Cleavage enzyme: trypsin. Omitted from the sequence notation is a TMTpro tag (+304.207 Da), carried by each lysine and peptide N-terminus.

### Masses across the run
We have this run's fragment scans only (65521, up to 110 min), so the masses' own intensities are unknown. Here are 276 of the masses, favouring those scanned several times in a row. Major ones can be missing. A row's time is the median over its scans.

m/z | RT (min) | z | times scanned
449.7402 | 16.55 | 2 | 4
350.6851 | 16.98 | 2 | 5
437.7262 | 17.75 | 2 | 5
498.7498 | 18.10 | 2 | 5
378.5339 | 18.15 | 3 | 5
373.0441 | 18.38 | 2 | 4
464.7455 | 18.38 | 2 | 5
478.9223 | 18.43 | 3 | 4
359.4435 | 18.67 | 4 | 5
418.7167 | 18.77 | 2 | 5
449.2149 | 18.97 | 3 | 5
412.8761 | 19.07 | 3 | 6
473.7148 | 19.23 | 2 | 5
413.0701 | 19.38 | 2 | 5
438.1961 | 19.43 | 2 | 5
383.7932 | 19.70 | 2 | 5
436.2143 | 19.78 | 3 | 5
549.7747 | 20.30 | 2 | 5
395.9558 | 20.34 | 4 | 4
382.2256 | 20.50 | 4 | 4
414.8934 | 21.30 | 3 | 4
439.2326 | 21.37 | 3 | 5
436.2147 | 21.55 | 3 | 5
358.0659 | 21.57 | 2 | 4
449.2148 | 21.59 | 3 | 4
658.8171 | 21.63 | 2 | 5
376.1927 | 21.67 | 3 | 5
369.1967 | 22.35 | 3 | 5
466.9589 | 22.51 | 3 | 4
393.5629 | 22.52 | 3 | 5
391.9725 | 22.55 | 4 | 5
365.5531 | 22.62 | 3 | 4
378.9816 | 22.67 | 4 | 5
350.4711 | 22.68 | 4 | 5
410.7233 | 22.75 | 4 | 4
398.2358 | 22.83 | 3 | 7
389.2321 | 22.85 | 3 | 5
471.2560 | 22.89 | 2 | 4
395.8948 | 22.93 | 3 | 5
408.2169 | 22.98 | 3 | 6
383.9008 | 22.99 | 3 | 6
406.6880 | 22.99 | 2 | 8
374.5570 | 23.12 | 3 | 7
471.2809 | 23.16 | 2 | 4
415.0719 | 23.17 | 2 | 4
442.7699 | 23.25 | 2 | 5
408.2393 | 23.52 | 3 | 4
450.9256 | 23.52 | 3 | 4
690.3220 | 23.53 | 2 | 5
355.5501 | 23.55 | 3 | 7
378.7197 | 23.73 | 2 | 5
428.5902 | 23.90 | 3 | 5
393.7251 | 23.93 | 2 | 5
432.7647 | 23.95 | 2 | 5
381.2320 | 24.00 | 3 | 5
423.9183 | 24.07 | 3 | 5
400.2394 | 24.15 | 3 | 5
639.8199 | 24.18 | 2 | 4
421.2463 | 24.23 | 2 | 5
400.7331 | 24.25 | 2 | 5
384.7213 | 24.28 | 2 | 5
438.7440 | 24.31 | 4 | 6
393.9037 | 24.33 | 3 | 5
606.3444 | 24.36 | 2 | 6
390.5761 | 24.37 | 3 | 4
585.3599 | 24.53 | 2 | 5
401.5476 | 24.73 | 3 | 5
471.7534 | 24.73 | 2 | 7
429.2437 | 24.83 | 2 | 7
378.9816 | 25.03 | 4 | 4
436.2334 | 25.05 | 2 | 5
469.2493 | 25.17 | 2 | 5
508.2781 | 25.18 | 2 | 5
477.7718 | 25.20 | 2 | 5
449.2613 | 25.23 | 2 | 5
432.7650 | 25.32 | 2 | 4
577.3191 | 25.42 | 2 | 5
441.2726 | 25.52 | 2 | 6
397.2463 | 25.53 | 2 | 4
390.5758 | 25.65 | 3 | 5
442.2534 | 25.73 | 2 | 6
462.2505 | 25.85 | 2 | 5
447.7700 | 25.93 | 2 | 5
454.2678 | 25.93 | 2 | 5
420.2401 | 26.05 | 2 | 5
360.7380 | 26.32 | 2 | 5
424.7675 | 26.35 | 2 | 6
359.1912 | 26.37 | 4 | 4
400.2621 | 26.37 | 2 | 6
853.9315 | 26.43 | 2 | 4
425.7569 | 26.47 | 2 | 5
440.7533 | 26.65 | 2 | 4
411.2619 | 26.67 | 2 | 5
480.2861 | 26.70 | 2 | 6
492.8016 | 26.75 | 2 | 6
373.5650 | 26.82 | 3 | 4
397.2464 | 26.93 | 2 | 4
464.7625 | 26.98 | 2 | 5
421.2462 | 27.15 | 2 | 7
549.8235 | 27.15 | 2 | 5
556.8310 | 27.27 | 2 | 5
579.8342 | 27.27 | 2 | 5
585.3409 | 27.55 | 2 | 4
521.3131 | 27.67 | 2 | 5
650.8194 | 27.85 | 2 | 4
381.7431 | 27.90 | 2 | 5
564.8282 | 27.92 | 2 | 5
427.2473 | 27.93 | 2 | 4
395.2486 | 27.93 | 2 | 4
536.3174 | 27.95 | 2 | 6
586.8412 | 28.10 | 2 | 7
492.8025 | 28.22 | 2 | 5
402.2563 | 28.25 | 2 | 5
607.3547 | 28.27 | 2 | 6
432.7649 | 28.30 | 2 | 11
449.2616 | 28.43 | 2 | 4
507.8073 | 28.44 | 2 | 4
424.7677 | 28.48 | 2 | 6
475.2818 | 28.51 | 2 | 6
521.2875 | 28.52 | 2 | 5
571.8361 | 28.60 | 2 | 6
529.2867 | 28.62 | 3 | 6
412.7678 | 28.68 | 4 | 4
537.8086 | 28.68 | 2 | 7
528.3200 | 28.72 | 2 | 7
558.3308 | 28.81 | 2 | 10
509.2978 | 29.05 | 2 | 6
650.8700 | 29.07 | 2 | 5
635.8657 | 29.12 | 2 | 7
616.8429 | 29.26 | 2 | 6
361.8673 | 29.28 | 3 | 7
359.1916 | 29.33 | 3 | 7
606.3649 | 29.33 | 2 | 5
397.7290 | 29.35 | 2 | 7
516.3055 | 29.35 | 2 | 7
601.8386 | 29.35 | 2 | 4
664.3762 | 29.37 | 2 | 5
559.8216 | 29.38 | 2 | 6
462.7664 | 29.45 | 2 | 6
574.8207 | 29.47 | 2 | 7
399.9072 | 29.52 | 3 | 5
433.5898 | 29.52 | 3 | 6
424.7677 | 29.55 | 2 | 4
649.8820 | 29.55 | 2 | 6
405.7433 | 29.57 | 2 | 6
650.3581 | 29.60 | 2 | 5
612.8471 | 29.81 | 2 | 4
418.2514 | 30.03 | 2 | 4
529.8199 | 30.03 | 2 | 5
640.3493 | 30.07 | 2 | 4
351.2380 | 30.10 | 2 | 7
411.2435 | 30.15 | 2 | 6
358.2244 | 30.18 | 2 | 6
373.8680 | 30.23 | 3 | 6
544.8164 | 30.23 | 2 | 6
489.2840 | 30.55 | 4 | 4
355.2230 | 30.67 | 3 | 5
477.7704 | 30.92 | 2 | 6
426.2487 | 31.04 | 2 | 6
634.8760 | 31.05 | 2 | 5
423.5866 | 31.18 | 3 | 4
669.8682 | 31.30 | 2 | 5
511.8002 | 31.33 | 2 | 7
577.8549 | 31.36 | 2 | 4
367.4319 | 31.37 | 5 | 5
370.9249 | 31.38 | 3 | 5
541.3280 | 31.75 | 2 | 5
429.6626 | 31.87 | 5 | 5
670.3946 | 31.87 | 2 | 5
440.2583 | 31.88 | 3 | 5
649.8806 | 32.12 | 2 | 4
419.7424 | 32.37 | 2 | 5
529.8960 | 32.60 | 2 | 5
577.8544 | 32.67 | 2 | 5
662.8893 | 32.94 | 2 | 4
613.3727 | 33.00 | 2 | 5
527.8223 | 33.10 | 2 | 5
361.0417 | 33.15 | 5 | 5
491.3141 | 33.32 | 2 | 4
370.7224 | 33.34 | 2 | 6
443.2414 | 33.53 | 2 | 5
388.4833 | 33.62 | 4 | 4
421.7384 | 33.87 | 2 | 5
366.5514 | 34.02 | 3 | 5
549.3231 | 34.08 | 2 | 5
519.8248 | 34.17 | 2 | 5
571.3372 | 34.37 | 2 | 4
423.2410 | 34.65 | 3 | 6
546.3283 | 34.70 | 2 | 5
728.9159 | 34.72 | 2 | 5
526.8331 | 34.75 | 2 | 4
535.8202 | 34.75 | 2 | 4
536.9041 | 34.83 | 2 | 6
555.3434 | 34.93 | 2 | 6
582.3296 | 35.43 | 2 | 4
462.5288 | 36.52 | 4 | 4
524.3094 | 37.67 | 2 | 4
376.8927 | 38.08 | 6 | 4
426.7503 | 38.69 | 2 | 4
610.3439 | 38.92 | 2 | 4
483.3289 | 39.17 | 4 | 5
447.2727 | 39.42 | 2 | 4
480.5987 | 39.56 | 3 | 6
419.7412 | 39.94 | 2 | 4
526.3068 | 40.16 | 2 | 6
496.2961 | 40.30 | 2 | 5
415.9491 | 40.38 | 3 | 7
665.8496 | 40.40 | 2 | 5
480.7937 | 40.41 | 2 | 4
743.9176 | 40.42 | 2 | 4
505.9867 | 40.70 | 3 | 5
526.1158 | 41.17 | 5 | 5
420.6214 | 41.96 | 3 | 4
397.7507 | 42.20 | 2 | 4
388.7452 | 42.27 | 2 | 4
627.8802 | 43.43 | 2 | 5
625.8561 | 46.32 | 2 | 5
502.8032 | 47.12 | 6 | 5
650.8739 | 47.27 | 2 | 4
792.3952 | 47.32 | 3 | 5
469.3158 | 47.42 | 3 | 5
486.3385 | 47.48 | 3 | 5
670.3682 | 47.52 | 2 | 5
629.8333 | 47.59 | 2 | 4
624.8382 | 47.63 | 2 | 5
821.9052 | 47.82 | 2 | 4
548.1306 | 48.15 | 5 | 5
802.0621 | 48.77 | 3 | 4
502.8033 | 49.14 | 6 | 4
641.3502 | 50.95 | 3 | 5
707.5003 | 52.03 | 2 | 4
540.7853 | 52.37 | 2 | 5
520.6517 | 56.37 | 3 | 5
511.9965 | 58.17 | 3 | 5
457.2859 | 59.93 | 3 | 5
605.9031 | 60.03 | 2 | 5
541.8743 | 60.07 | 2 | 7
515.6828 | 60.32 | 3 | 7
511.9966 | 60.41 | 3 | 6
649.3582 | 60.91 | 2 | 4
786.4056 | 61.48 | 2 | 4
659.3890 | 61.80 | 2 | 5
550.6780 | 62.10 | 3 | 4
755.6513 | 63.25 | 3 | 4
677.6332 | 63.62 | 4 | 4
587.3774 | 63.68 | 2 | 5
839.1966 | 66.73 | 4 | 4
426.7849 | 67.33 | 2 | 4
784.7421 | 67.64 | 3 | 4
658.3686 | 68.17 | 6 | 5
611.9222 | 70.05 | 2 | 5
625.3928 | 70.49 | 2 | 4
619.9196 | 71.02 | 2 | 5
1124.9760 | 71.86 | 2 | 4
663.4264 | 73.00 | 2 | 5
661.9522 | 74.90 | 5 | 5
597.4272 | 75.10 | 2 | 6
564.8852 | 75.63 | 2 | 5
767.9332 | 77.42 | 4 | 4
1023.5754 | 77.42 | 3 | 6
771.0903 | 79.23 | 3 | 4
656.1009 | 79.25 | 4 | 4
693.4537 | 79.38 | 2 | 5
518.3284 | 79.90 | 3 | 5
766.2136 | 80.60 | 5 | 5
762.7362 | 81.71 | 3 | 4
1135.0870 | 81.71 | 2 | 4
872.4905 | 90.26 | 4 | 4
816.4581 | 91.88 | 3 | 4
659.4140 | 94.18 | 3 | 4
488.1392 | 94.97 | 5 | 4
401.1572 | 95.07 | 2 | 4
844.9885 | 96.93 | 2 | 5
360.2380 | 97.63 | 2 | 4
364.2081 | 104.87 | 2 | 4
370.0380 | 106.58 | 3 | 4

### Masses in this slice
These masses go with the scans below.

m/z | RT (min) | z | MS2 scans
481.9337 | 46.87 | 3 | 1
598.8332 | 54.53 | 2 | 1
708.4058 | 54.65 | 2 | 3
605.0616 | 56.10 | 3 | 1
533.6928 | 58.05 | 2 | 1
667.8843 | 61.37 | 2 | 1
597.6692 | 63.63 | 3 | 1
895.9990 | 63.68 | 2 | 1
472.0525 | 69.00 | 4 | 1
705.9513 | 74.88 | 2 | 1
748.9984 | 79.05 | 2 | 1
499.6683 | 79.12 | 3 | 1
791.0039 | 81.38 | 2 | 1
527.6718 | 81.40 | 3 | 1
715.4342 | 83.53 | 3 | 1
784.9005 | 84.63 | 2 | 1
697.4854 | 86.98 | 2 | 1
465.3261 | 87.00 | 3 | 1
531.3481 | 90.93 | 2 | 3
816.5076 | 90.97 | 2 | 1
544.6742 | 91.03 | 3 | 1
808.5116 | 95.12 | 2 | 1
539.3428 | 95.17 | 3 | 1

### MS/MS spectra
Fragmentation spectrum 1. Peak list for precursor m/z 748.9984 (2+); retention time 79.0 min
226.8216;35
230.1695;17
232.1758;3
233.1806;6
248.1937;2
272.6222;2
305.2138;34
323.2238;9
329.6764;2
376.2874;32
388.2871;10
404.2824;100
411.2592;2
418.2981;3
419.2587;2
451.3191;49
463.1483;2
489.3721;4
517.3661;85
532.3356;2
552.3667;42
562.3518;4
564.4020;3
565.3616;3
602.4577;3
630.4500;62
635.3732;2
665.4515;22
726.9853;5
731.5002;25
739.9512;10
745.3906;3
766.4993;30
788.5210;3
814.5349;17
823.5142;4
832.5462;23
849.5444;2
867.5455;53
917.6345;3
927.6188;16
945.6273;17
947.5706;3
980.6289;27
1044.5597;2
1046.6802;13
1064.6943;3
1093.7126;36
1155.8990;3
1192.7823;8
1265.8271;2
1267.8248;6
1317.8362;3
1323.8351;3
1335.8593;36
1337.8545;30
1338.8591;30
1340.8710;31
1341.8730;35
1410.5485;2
Interpretation: VLITTLTK - 99%
Annotation:
* 404.2824 = b1
* 517.3661 = b2
* 630.4500 = b3
* 867.5455 = y5
* 451.3191 = y1
* 552.3667 = y2
* 1093.7126 = y7
* 305.2138 = cleaved tag
* 376.2874 = a1
* 766.4993 = y4
* 980.6289 = y6
* 731.5002 = b4
* 832.5462 = b5
* 665.4515 = y3
* 945.6273 = b6
* 814.5349 = b5-H2O
* 927.6188 = b6-H2O
* 1046.6802 = b7
* 489.3721 = a2
* 602.4577 = a3
* 917.6345 = a6

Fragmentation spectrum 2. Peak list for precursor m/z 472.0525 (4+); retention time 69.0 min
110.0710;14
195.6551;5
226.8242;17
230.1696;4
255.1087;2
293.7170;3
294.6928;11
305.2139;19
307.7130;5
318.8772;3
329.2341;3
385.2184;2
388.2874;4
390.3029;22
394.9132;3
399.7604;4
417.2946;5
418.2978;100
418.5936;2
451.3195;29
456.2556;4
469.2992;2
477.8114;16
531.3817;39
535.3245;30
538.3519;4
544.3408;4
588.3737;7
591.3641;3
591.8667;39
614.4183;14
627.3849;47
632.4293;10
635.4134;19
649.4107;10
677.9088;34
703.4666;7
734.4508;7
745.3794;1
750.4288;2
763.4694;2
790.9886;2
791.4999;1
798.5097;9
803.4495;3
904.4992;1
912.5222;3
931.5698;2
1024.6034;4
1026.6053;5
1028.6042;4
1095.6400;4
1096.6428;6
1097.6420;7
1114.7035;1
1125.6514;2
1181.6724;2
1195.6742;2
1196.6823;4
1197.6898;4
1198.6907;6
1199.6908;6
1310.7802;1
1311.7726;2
Interpretation: ILTAIDRPLHK - 99%
Annotation:
* 418.2978 = b1
* 627.3849 = y8^2
* 531.3817 = b2
* 591.8667 = y7^2
* 677.9088 = y9^2
* 535.3245 = y6^2
* 451.3195 = y1
* 390.3029 = a1
* 305.2139 = cleaved tag
* 477.8114 = y5^2
* 110.0710 = imm. H
* 614.4183 = b3-H2O
* 294.6928 = y2^2
* 632.4293 = b3
* 649.4107 = b9^2
* 798.5097 = y4
* 703.4666 = b4
* 734.4508 = y10^2
* 588.3737 = y2
* 544.3408 = b7^2
* 399.7604 = y4^2
* 456.2556 = internal AIDR
* 394.9132 = y7^3
* 318.8772 = y5^3
* 469.2992 = y5-NH3^2
* 418.5936 = y8^3
* 385.2184 = internal IDR
* 931.5698 = b6

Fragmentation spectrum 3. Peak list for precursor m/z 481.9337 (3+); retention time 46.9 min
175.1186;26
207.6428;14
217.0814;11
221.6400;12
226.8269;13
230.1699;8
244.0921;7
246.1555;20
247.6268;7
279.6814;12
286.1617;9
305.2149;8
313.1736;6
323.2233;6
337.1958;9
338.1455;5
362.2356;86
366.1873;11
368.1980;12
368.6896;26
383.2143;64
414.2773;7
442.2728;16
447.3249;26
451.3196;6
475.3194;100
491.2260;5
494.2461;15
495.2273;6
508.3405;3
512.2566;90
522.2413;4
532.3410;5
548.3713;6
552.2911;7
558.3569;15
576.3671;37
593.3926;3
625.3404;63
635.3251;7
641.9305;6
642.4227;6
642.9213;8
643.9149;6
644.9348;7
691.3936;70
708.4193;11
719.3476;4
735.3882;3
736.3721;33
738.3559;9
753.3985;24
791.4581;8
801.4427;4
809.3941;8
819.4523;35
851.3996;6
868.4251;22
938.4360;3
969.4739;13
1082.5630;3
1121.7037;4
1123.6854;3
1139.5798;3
Interpretation: GITDQLEHAR - 99%
Annotation:
* 475.3194 = b2
* 512.2566 = y4
* 362.2356 = b1
* 691.3936 = b4
* 383.2143 = y3
* 625.3404 = y5
* 576.3671 = b3
* 819.4523 = b5
* 736.3721 = y6-NH3
* 447.3249 = a2
* 368.6896 = y6-NH3^2
* 175.1186 = y1
* 753.3985 = y6
* 868.4251 = y7
* 246.1555 = y2
* 494.2461 = y4-H2O
* 558.3569 = b3-H2O
* 969.4739 = y8
* 368.1980 = y6-H2O^2
* 366.1873 = y3-NH3
* 217.0814 = internal TD
* 305.2149 = cleaved tag
* 791.4581 = a5
* 244.0921 = internal DQ
* 247.6268 = y4-H2O^2
* 495.2273 = y4-NH3
* 313.1736 = y5^2
* 851.3996 = y7-NH3
* 548.3713 = a3
* 338.1455 = internal EHA
* 801.4427 = b5-H2O
* 1082.5630 = y9
* 735.3882 = y6-H2O

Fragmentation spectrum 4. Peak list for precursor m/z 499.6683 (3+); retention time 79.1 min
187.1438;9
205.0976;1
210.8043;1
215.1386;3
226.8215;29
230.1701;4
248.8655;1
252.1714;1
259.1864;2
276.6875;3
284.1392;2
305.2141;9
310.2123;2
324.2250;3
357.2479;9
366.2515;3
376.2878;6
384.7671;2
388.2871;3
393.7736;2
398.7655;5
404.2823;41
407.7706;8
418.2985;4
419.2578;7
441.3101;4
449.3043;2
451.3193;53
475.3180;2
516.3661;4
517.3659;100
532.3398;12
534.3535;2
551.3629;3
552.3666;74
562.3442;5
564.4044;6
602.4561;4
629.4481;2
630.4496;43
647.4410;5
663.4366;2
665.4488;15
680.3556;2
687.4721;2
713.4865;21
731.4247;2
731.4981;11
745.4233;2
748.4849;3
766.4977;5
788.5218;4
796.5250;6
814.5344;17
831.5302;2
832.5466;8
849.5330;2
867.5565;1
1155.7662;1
The same neutral mass as scan 1, at another charge and at about the same time. The peaks in common include scan 1's b2, b3, b4, b5, y1, y2, y3 and y4.
Interpretation: VLITTLTK - 99%
Annotation:
* 517.3659 = b2
* 552.3666 = y2
* 451.3193 = y1
* 630.4496 = b3
* 404.2823 = b1
* 713.4865 = b4-H2O
* 814.5344 = b5-H2O
* 665.4488 = y3
* 731.4981 = b4
* 305.2141 = cleaved tag
* 187.1438 = internal IT-CO
* 832.5466 = b5
* 376.2878 = a1
* 766.4977 = y4
* 647.4410 = y3-H2O
* 602.4561 = a3
* 215.1386 = internal IT
* 276.6875 = y2^2
* 748.4849 = y4-H2O
* 324.2250 = y3-H2O^2
* 534.3535 = y2-H2O
* 849.5330 = y5-H2O

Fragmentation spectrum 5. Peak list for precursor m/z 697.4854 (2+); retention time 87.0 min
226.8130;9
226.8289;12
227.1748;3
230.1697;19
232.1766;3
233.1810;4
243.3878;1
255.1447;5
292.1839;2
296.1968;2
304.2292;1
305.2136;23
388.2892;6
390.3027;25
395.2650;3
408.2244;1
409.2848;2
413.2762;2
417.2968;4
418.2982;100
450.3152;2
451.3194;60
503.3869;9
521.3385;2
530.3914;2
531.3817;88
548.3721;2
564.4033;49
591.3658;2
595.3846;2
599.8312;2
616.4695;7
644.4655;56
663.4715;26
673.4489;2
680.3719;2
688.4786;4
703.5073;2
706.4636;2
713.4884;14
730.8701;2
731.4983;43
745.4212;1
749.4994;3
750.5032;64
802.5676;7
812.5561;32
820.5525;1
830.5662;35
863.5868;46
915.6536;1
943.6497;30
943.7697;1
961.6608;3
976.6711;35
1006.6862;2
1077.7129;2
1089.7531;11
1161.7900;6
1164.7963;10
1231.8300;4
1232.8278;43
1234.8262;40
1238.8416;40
Interpretation: LIISVLK - 60%; alternatively LILSVIK - 35%
Annotation (top candidate):
* 418.2982 = b1
* 531.3817 = b2
* 750.5032 = y4
* 451.3194 = y1
* 644.4655 = b3
* 564.4033 = y2
* 863.5868 = y5
* 731.4983 = b4
* 976.6711 = y6
* 830.5662 = b5
* 812.5561 = b5-H2O
* 943.6497 = b6
* 663.4715 = y3
* 390.3027 = a1
* 305.2136 = cleaved tag
* 713.4884 = b4-H2O
* 503.3869 = a2
* 616.4695 = a3
* 802.5676 = a5
* 688.4786 = p-H2O^2
* 227.1748 = internal II
* 413.2762 = internal IISV
* 703.5073 = a4
* 915.6536 = a6

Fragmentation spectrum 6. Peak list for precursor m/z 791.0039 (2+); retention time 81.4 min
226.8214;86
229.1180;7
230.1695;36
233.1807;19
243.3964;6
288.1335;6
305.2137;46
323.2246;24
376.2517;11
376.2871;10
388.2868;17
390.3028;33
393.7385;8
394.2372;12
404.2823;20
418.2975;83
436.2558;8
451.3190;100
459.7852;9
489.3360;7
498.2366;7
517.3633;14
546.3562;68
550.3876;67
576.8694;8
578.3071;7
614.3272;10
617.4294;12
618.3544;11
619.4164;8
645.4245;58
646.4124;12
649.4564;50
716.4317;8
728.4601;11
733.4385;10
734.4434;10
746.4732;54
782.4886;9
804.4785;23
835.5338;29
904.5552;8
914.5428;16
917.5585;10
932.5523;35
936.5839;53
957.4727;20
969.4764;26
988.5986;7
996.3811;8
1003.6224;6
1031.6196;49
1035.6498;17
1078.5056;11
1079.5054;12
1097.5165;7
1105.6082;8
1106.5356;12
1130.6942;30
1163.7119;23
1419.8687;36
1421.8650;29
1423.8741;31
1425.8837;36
Interpretation: IQVTWVVK - 99%
Annotation:
* 451.3190 = y1
* 418.2975 = b1
* 546.3562 = b2
* 550.3876 = y2
* 645.4245 = b3
* 746.4732 = b4
* 936.5839 = y5
* 649.4564 = y3
* 1031.6196 = b6
* 305.2137 = cleaved tag
* 932.5523 = b5
* 390.3028 = a1
* 1130.6942 = b7
* 835.5338 = y4
* 1163.7119 = y7
* 1035.6498 = y6
* 914.5428 = b5-H2O
* 617.4294 = a3
* 728.4601 = b4-H2O
* 782.4886 = p-NH3^2
* 459.7852 = y5-H2O^2
* 904.5552 = a5
* 1003.6224 = a6
* 288.1335 = internal TW

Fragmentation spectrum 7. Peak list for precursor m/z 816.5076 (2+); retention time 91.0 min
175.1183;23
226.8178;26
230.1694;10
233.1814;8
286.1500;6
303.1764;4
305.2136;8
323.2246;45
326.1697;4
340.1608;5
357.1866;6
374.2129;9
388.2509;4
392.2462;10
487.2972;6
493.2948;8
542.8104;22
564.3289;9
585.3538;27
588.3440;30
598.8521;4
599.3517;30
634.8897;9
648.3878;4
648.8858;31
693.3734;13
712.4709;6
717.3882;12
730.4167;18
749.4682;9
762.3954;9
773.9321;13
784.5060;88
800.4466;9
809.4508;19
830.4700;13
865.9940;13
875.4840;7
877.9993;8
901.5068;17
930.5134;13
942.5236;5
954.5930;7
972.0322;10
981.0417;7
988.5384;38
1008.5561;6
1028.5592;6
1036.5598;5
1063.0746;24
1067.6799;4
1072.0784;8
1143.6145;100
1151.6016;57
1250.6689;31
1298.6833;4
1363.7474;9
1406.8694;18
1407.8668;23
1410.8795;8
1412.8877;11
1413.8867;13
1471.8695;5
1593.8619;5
Interpretation: M(+15.99)LIIETLPLLR - 90%
Annotation:
* 784.5060 = p-CH4SO^2
* 175.1183 = y1
* 305.2136 = cleaved tag
* 954.5930 = y8
* 712.4709 = y6
* 1067.6799 = y9

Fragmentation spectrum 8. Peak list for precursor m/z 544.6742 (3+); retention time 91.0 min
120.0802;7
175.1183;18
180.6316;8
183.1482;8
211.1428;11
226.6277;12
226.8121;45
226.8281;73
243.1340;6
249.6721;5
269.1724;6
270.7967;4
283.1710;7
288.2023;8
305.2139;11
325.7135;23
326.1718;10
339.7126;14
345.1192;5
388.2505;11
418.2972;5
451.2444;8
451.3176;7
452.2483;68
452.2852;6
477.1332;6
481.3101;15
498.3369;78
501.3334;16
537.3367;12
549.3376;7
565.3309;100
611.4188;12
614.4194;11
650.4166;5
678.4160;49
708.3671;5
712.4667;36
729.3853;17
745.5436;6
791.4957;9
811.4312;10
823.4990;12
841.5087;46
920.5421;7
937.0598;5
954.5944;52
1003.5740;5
The same neutral mass as scan 7, in a different charge state and at about the same time. Shared peaks include that scan's y1, y6 and y8.
Interpretation: M(+15.99)LIIETLPLLR - 99%
Annotation:
* 565.3309 = b2
* 498.3369 = y4
* 452.2483 = b1
* 954.5944 = y8
* 678.4160 = b3
* 841.5087 = y7
* 712.4667 = y6
* 175.1183 = y1
* 501.3334 = b2-CH4SO
* 481.3101 = y4-NH3
* 611.4188 = y5
* 537.3367 = a2
* 823.4990 = y7-H2O
* 211.1428 = internal LP
* 614.4194 = b3-CH4SO
* 305.2139 = cleaved tag
* 791.4957 = b4
* 183.1482 = internal LP-CO
* 288.2023 = y2
* 920.5421 = b5
* 243.1340 = internal IE
* 249.6721 = y4^2
* 1003.5740 = b6-H2O
* 650.4166 = a3

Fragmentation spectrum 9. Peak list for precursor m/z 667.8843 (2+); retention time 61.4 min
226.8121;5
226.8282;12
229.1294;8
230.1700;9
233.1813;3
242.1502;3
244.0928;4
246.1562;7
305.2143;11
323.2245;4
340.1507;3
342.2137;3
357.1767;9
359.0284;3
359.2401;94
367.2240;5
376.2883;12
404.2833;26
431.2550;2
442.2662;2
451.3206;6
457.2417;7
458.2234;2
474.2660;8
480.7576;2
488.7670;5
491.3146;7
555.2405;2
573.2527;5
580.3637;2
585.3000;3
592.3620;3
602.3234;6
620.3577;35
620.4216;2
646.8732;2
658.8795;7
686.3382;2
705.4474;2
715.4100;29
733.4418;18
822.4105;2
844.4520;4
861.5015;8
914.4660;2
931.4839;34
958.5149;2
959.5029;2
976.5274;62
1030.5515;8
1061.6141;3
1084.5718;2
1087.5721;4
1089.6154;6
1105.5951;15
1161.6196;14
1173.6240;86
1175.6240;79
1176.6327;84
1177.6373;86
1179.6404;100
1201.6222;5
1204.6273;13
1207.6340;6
Interpretation: VSELQDIAR - 99%
Annotation:
* 359.2401 = y3
* 976.5274 = b6
* 620.3577 = b3
* 931.4839 = y8
* 715.4100 = y6
* 404.2833 = b1
* 733.4418 = b4
* 376.2883 = a1
* 305.2143 = cleaved tag
* 357.1767 = internal LQD
* 229.1294 = y2-NH3
* 861.5015 = b5
* 474.2660 = y4
* 491.3146 = b2
* 246.1562 = y2
* 658.8795 = p-H2O^2
* 457.2417 = y4-NH3
* 1089.6154 = b7
* 602.3234 = y5
* 844.4520 = y7
* 342.2137 = y3-NH3
* 592.3620 = a3
* 585.3000 = y5-NH3
* 1061.6141 = a7
* 705.4474 = a4
* 458.2234 = internal SELQ
* 959.5029 = b6-NH3
* 914.4660 = y8-NH3
* 958.5149 = b6-H2O

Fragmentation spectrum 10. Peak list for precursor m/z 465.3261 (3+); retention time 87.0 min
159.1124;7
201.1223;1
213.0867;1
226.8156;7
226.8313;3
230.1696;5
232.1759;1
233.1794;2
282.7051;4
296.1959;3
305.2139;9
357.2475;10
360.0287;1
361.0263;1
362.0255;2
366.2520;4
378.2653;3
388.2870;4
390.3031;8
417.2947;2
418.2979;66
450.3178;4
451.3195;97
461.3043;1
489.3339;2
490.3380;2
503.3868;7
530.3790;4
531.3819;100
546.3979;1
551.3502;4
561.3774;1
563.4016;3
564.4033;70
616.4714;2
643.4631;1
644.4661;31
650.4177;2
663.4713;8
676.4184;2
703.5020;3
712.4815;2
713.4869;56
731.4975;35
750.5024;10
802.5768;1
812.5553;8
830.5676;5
Interpretation: LIISVLK - 60%; alternatively LILSVIK - 35%
Annotation (top candidate):
* 531.3819 = b2
* 451.3195 = y1
* 564.4033 = y2
* 418.2979 = b1
* 713.4869 = b4-H2O
* 731.4975 = b4
* 644.4661 = b3
* 750.5024 = y4
* 305.2139 = cleaved tag
* 390.3031 = a1
* 812.5553 = b5-H2O
* 663.4713 = y3
* 503.3868 = a2
* 830.5676 = b5
* 282.7051 = y2^2
* 703.5020 = a4
* 616.4714 = a3
* 802.5768 = a5
* 201.1223 = internal IS

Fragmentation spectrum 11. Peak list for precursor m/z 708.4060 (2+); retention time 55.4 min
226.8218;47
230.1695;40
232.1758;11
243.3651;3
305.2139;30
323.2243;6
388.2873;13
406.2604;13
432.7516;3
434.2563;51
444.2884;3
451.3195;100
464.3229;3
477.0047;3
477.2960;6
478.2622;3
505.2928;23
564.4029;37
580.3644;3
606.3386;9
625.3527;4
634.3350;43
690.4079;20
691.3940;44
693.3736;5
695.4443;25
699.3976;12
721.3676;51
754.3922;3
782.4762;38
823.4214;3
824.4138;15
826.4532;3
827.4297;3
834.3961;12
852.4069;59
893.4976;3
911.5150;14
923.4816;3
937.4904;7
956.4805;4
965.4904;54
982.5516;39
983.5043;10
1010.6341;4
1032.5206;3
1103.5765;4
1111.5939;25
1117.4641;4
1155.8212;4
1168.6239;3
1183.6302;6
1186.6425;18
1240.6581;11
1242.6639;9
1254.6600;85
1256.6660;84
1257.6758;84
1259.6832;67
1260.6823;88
Interpretation: EAESMLK - 99%
Annotation:
* 451.3195 = y1
* 852.4069 = b5
* 965.4904 = b6
* 434.2563 = b1
* 721.3676 = b4
* 634.3350 = b3
* 982.5516 = y6
* 782.4762 = y4
* 564.4029 = y2
* 305.2139 = cleaved tag
* 695.4443 = y3
* 505.2928 = b2
* 824.4138 = a5
* 911.5150 = y5
* 406.2604 = a1
* 699.3976 = p-H2O^2
* 834.3961 = b5-H2O
* 606.3386 = a3
* 937.4904 = a6
* 477.2960 = a2
* 693.3736 = a4

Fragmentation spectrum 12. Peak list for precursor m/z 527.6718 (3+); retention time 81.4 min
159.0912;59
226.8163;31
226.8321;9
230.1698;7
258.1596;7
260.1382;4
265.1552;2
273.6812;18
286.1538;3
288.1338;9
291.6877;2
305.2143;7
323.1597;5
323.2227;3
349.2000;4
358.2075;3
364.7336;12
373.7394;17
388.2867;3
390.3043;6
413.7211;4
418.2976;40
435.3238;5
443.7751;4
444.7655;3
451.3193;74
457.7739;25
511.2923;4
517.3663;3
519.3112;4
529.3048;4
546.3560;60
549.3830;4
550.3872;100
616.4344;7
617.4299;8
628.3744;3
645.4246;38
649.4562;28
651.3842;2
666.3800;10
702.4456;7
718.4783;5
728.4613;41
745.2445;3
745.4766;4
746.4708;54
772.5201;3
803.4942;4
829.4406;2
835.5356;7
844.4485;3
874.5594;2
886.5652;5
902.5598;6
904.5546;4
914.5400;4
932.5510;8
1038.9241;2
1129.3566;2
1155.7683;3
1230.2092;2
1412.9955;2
The same neutral mass as scan 6, in a different charge state and at about the same time. The peaks in common include that scan's b2, b3, b4, b5, y1, y2, y3 and y4.
Interpretation: IQVTWVVK - 99%
Annotation:
* 550.3872 = y2
* 451.3193 = y1
* 546.3560 = b2
* 159.0912 = imm. W
* 746.4708 = b4
* 728.4613 = b4-H2O
* 418.2976 = b1
* 645.4246 = b3
* 649.4562 = y3
* 288.1338 = internal TW
* 617.4299 = a3
* 932.5510 = b5
* 305.2143 = cleaved tag
* 835.5356 = y4
* 258.1596 = internal WV-CO
* 390.3043 = a1
* 718.4783 = a4
* 914.5400 = b5-H2O
* 904.5546 = a5
* 260.1382 = internal TW-CO
* 286.1538 = internal WV

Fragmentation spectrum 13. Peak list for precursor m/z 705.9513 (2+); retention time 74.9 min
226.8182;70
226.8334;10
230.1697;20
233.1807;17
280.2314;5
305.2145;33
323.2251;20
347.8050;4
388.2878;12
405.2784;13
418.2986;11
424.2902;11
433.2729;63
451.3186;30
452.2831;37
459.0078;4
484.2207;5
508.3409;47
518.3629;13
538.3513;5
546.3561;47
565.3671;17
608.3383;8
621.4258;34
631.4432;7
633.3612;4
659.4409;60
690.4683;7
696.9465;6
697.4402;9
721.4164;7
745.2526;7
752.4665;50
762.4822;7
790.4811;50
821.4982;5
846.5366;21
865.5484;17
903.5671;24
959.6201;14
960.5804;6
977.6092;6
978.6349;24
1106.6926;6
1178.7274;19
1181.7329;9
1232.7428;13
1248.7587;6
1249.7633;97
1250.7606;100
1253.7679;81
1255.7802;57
Interpretation: QLIMLGK - 99%
Annotation:
* 433.2729 = b1
* 659.4409 = b3
* 790.4811 = b4
* 752.4665 = y4
* 508.3409 = y2
* 546.3561 = b2
* 621.4258 = y3
* 305.2145 = cleaved tag
* 451.3186 = y1
* 903.5671 = b5
* 978.6349 = y6
* 865.5484 = y5
* 405.2784 = a1
* 518.3629 = a2
* 697.4402 = p-NH3^2
* 631.4432 = a3
* 762.4822 = a4
* 696.9465 = p-H2O^2
* 960.5804 = b6

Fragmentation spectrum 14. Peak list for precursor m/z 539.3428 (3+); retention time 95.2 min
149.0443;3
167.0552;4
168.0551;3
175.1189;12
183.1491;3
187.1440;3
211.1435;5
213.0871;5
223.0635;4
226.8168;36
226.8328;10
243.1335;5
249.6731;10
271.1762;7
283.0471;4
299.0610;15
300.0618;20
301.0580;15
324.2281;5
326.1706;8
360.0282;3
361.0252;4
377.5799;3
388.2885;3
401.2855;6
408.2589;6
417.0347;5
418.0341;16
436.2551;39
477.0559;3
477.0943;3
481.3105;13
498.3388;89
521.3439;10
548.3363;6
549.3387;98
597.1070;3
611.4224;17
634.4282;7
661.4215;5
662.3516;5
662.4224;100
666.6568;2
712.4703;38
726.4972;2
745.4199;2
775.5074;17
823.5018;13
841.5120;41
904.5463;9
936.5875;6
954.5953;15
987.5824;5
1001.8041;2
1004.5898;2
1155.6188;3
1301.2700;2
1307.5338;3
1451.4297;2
Relative to scan 7, the neutral mass is about 15.99 Da lighter. Shared peaks include scan 7's y1, y6 and y8.
Interpretation: MLIIETLPLLR - 99%
Annotation:
* 662.4224 = b3
* 549.3387 = b2
* 498.3388 = y4
* 841.5120 = y7
* 436.2551 = b1
* 712.4703 = y6
* 611.4224 = y5
* 775.5074 = b4
* 954.5953 = y8
* 481.3105 = y4-NH3
* 823.5018 = y7-H2O
* 175.1189 = y1
* 521.3439 = a2
* 249.6731 = y4^2
* 904.5463 = b5
* 271.1762 = y2-NH3
* 634.4282 = a3
* 408.2589 = a1
* 936.5875 = y8-H2O
* 401.2855 = y3
* 987.5824 = b6-H2O
* 243.1335 = internal IE
* 211.1435 = internal LP
* 324.2281 = internal LPL
* 183.1491 = internal LP-CO

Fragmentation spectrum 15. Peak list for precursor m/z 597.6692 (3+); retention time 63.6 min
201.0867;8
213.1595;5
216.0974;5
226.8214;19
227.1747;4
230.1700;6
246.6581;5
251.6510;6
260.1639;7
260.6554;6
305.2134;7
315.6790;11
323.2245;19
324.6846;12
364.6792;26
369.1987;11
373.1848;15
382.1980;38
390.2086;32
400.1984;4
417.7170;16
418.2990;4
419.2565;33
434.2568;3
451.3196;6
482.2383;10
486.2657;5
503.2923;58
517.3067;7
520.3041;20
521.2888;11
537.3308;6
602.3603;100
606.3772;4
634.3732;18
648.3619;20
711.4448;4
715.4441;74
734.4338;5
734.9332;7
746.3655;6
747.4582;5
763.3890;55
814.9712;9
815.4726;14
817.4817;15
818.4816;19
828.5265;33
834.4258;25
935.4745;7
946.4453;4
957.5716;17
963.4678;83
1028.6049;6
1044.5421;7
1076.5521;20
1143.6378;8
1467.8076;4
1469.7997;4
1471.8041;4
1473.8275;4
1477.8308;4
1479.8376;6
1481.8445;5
Interpretation: NTQDAELIVISQR - 99%
Annotation:
* 602.3603 = y5
* 963.4678 = b6
* 715.4441 = y6
* 503.2923 = y4
* 763.3890 = b4
* 419.2565 = b1
* 828.5265 = y7
* 390.2086 = y3
* 834.4258 = b5
* 648.3619 = b3
* 1076.5521 = b7
* 520.3041 = b2
* 957.5716 = y8
* 373.1848 = y3-NH3
* 1143.6378 = y10
* 201.0867 = internal AE
* 305.2134 = cleaved tag
* 935.4745 = a6
* 746.3655 = b4-NH3
* 1028.6049 = y9
* 486.2657 = y4-NH3
* 216.0974 = internal SQ
* 213.1595 = internal IV
* 946.4453 = b6-NH3
* 1471.8041 = b11-NH3
* 227.1747 = internal LI

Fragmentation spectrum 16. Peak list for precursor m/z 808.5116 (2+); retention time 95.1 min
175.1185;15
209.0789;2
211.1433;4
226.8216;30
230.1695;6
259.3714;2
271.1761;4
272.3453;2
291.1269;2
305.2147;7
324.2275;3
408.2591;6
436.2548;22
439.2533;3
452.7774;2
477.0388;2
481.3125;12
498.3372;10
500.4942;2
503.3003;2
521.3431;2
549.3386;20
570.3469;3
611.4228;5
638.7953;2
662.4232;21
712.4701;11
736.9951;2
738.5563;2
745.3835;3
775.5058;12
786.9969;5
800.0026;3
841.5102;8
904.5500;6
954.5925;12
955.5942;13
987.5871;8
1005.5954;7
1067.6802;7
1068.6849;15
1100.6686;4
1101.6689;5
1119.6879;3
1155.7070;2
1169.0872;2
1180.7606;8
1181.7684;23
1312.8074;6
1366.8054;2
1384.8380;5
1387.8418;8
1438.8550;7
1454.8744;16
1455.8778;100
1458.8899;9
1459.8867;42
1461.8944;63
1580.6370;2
The same neutral mass as scan 14, in a different charge state and at about the same time. Recurring here: that scan's b4, b5, y1, y4, y5, y6, y7 and y8.
Interpretation: MLIIETLPLLR - 99%
Annotation:
* 436.2548 = b1
* 662.4232 = b3
* 549.3386 = b2
* 175.1185 = y1
* 955.5942 = y8+i
* 954.5925 = y8
* 775.5058 = b4
* 481.3125 = y4-NH3
* 712.4701 = y6
* 498.3372 = y4
* 1180.7606 = y10
* 987.5871 = b6-H2O
* 841.5102 = y7
* 305.2147 = cleaved tag
* 1005.5954 = b6
* 1067.6802 = y9
* 904.5500 = b5
* 408.2591 = a1
* 611.4228 = y5
* 1101.6689 = b7-H2O+i
* 271.1761 = y2-NH3
* 1100.6686 = b7-H2O
* 324.2275 = internal LPL
* 800.0026 = p-NH3^2
* 521.3431 = a2

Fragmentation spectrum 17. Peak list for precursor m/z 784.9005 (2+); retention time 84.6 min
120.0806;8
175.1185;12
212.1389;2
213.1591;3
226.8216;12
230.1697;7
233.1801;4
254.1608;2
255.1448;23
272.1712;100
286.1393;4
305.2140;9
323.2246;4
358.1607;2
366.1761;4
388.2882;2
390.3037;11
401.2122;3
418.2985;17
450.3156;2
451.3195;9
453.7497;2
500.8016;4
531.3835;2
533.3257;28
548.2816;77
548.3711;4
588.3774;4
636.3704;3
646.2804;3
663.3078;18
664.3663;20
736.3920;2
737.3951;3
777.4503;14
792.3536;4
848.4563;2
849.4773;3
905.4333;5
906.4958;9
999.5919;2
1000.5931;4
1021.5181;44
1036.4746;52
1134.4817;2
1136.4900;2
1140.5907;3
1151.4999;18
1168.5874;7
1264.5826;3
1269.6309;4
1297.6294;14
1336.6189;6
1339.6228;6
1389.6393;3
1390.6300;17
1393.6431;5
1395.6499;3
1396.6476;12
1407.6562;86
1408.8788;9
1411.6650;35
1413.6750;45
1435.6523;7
Interpretation: IDMLEDFEPR - 99%
Annotation:
* 272.1712 = y2
* 548.2816 = y4
* 1036.4746 = y8
* 1021.5181 = b6
* 533.3257 = b2
* 255.1448 = y2-NH3
* 664.3663 = b3
* 1151.4999 = y9
* 663.3078 = y5
* 418.2985 = b1
* 1297.6294 = b8
* 777.4503 = b4
* 175.1185 = y1
* 390.3037 = a1
* 906.4958 = b5
* 305.2140 = cleaved tag
* 120.0806 = imm. F
* 1168.5874 = b7
* 905.4333 = y7
* 792.3536 = y6
* 1269.6309 = a8
* 1140.5907 = a7
* 401.2122 = y3
* 636.3704 = a3
* 646.2804 = y5-NH3
* 358.1607 = internal LED
* 254.1608 = y2-H2O
* 1134.4817 = y9-NH3

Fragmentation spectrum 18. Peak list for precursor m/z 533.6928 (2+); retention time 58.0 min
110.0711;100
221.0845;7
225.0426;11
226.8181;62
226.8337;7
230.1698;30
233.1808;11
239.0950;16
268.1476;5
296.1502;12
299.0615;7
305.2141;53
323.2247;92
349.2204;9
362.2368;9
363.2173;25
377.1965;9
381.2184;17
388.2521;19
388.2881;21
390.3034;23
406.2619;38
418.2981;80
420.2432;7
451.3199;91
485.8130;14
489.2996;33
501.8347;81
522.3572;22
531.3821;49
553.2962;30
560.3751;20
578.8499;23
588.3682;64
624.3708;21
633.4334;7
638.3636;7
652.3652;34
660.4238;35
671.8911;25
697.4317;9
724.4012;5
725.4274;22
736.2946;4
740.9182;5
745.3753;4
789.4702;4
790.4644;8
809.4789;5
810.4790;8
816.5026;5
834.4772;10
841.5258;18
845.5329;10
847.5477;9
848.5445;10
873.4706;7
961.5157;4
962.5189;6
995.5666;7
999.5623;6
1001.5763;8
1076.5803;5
Interpretation: unidentified

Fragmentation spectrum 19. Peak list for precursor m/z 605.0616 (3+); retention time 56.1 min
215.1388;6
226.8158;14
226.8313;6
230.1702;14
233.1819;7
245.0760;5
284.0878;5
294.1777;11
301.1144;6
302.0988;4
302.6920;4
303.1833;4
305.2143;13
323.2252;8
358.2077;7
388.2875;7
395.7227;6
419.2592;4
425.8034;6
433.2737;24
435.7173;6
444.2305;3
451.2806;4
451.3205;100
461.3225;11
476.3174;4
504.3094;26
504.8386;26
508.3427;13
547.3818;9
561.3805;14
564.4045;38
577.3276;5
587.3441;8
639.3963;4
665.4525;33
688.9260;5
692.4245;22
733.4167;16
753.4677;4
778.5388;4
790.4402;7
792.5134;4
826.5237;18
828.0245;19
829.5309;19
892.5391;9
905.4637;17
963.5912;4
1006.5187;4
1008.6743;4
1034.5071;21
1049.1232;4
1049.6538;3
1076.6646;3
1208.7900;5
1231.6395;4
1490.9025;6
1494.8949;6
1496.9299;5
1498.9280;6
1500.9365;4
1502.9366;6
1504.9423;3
Interpretation: KLASISPGK - 99%
Annotation:
* 451.3205 = y1
* 504.8386 = b4^2
* 692.4245 = y4
* 561.3805 = b5^2
* 508.3427 = y2
* 305.2143 = cleaved tag
* 461.3225 = b3^2
* 892.5391 = y6
* 425.8034 = b2^2
* 1208.7900 = b6
* 963.5912 = y7
* 1008.6743 = b4
* 1076.6646 = y8

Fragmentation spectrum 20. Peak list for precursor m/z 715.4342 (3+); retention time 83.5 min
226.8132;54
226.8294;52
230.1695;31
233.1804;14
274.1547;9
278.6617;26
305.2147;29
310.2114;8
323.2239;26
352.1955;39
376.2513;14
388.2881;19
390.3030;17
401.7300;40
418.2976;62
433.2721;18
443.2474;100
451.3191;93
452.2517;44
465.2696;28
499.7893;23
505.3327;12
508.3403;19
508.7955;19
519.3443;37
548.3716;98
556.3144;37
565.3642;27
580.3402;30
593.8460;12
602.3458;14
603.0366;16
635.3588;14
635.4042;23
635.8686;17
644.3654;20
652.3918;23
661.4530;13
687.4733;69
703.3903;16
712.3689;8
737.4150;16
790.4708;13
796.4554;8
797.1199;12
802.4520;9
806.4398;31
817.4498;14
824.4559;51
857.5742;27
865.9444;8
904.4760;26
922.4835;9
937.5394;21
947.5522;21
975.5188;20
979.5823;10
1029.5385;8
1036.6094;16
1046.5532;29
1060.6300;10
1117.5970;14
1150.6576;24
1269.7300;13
Interpretation: QFPFLVNHPVLPK - 99%
Annotation:
* 548.3716 = y2
* 451.3191 = y1
* 824.4559 = b4
* 806.4398 = b4-H2O
* 580.3402 = b2
* 305.2147 = cleaved tag
* 857.5742 = y5
* 1150.6576 = b7
* 937.5394 = b5
* 644.3654 = b8^2
* 433.2721 = b1
* 1036.6094 = b6
* 635.3588 = b8-H2O^2
* 661.4530 = y3
* 310.2114 = internal PVL

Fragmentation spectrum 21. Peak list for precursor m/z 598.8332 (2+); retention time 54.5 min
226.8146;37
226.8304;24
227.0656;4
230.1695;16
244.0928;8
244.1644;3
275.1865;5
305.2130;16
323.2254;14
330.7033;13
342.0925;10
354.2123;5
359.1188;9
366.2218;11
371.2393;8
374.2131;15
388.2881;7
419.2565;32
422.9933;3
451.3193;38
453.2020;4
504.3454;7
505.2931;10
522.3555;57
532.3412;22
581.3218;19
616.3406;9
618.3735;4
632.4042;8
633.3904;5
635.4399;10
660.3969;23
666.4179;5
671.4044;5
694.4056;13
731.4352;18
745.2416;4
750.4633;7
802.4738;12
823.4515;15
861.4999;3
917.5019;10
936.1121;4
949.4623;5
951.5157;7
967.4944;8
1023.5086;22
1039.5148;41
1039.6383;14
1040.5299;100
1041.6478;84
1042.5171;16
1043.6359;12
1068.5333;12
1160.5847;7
Interpretation: FEIEQAR - 80%; alternatively other - 20%
Annotation:
* 581.3218 = b2
* 305.2130 = cleaved tag
* 823.4515 = b4
* 374.2131 = y3
* 694.4056 = b3
* 616.3406 = y5
* 951.5157 = b5
* 666.4179 = a3

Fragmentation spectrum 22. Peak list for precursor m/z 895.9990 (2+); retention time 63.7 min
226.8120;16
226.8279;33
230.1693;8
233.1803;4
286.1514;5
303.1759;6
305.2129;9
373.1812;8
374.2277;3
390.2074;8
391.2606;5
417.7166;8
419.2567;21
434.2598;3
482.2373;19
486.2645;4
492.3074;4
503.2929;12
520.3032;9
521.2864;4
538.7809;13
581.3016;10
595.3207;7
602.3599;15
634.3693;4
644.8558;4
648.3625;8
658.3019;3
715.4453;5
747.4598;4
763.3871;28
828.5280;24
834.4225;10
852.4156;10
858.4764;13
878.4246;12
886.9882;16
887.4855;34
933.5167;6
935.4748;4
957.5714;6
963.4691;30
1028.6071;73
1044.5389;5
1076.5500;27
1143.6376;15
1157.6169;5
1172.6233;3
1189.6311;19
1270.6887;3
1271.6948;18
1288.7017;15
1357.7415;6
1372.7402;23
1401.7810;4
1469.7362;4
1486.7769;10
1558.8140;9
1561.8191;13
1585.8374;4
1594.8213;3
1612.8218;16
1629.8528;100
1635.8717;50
Same neutral mass as scan 15, at another charge and at about the same time. The peaks in common include that scan's y3, y4, y5, y6, y7, y8, y9 and y10.
Interpretation: NTQDAELIVISQR - 99%
Annotation:
* 1028.6071 = y9
* 887.4855 = p-NH3^2
* 963.4691 = b6
* 763.3871 = b4
* 1076.5500 = b7
* 828.5280 = y7
* 1372.7402 = y12
* 419.2567 = b1
* 1189.6311 = b8
* 1271.6948 = y11
* 886.9882 = p-H2O^2
* 1143.6376 = y10
* 1288.7017 = b9
* 602.3599 = y5
* 503.2929 = y4
* 834.4225 = b5
* 520.3032 = b2
* 305.2129 = cleaved tag
* 648.3625 = b3
* 390.2074 = y3
* 373.1812 = y3-NH3
* 303.1759 = y2
* 957.5714 = y8
* 715.4453 = y6
* 391.2606 = a1
* 286.1514 = y2-NH3
* 1401.7810 = b10
* 486.2645 = y4-NH3
* 492.3074 = a2
* 935.4748 = a6
* 1270.6887 = b9-H2O

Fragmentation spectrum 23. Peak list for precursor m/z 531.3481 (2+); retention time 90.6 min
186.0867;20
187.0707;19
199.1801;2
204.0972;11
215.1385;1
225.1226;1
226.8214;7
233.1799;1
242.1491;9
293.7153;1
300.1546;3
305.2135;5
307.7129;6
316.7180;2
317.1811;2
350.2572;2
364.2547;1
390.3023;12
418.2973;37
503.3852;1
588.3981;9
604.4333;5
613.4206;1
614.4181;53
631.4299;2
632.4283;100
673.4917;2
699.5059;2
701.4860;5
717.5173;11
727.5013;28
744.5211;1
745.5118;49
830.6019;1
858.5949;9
Interpretation: ILTILQG - 45%; alternatively LITIIQG - 45%
Annotation (top candidate):
* 632.4283 = b3
* 614.4181 = b3-H2O
* 745.5118 = b4
* 418.2973 = b1
* 727.5013 = b4-H2O
* 186.0867 = y2-H2O
* 187.0707 = y2-NH3
* 390.3023 = a1
* 204.0972 = y2
* 717.5173 = a4
* 242.1491 = internal LQ
* 858.5949 = b5
* 305.2135 = cleaved tag
* 604.4333 = a3
* 300.1546 = y3-NH3
* 317.1811 = y3
* 830.6019 = a5
* 503.3852 = a2
* 215.1385 = internal LT

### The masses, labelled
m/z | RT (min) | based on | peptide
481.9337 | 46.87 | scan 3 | GITDQLEHAR
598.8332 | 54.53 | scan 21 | FEIEQAR (uncertain)
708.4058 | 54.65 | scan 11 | EAESMLK
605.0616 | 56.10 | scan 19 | KLASISPGK
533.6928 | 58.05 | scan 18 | no label
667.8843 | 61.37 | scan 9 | VSELQDIAR
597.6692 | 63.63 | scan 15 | NTQDAELIVISQR
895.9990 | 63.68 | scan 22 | NTQDAELIVISQR
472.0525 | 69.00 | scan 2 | ILTAIDRPLHK
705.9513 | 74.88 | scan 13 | QLIMLGK
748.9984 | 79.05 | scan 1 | VLITTLTK
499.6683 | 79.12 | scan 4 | VLITTLTK
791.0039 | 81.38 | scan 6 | IQVTWVVK
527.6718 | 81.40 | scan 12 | IQVTWVVK
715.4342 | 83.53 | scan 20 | QFPFLVNHPVLPK
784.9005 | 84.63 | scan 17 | IDMLEDFEPR
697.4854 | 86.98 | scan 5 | LIISVLK (I or L uncertain)
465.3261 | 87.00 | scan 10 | LIISVLK (I or L uncertain)
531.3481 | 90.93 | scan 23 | ILTILQG (I or L uncertain)
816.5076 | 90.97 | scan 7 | M(+15.99)LIIETLPLLR
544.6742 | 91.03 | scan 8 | M(+15.99)LIIETLPLLR
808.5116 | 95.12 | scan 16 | MLIIETLPLLR
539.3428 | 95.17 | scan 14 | MLIIETLPLLR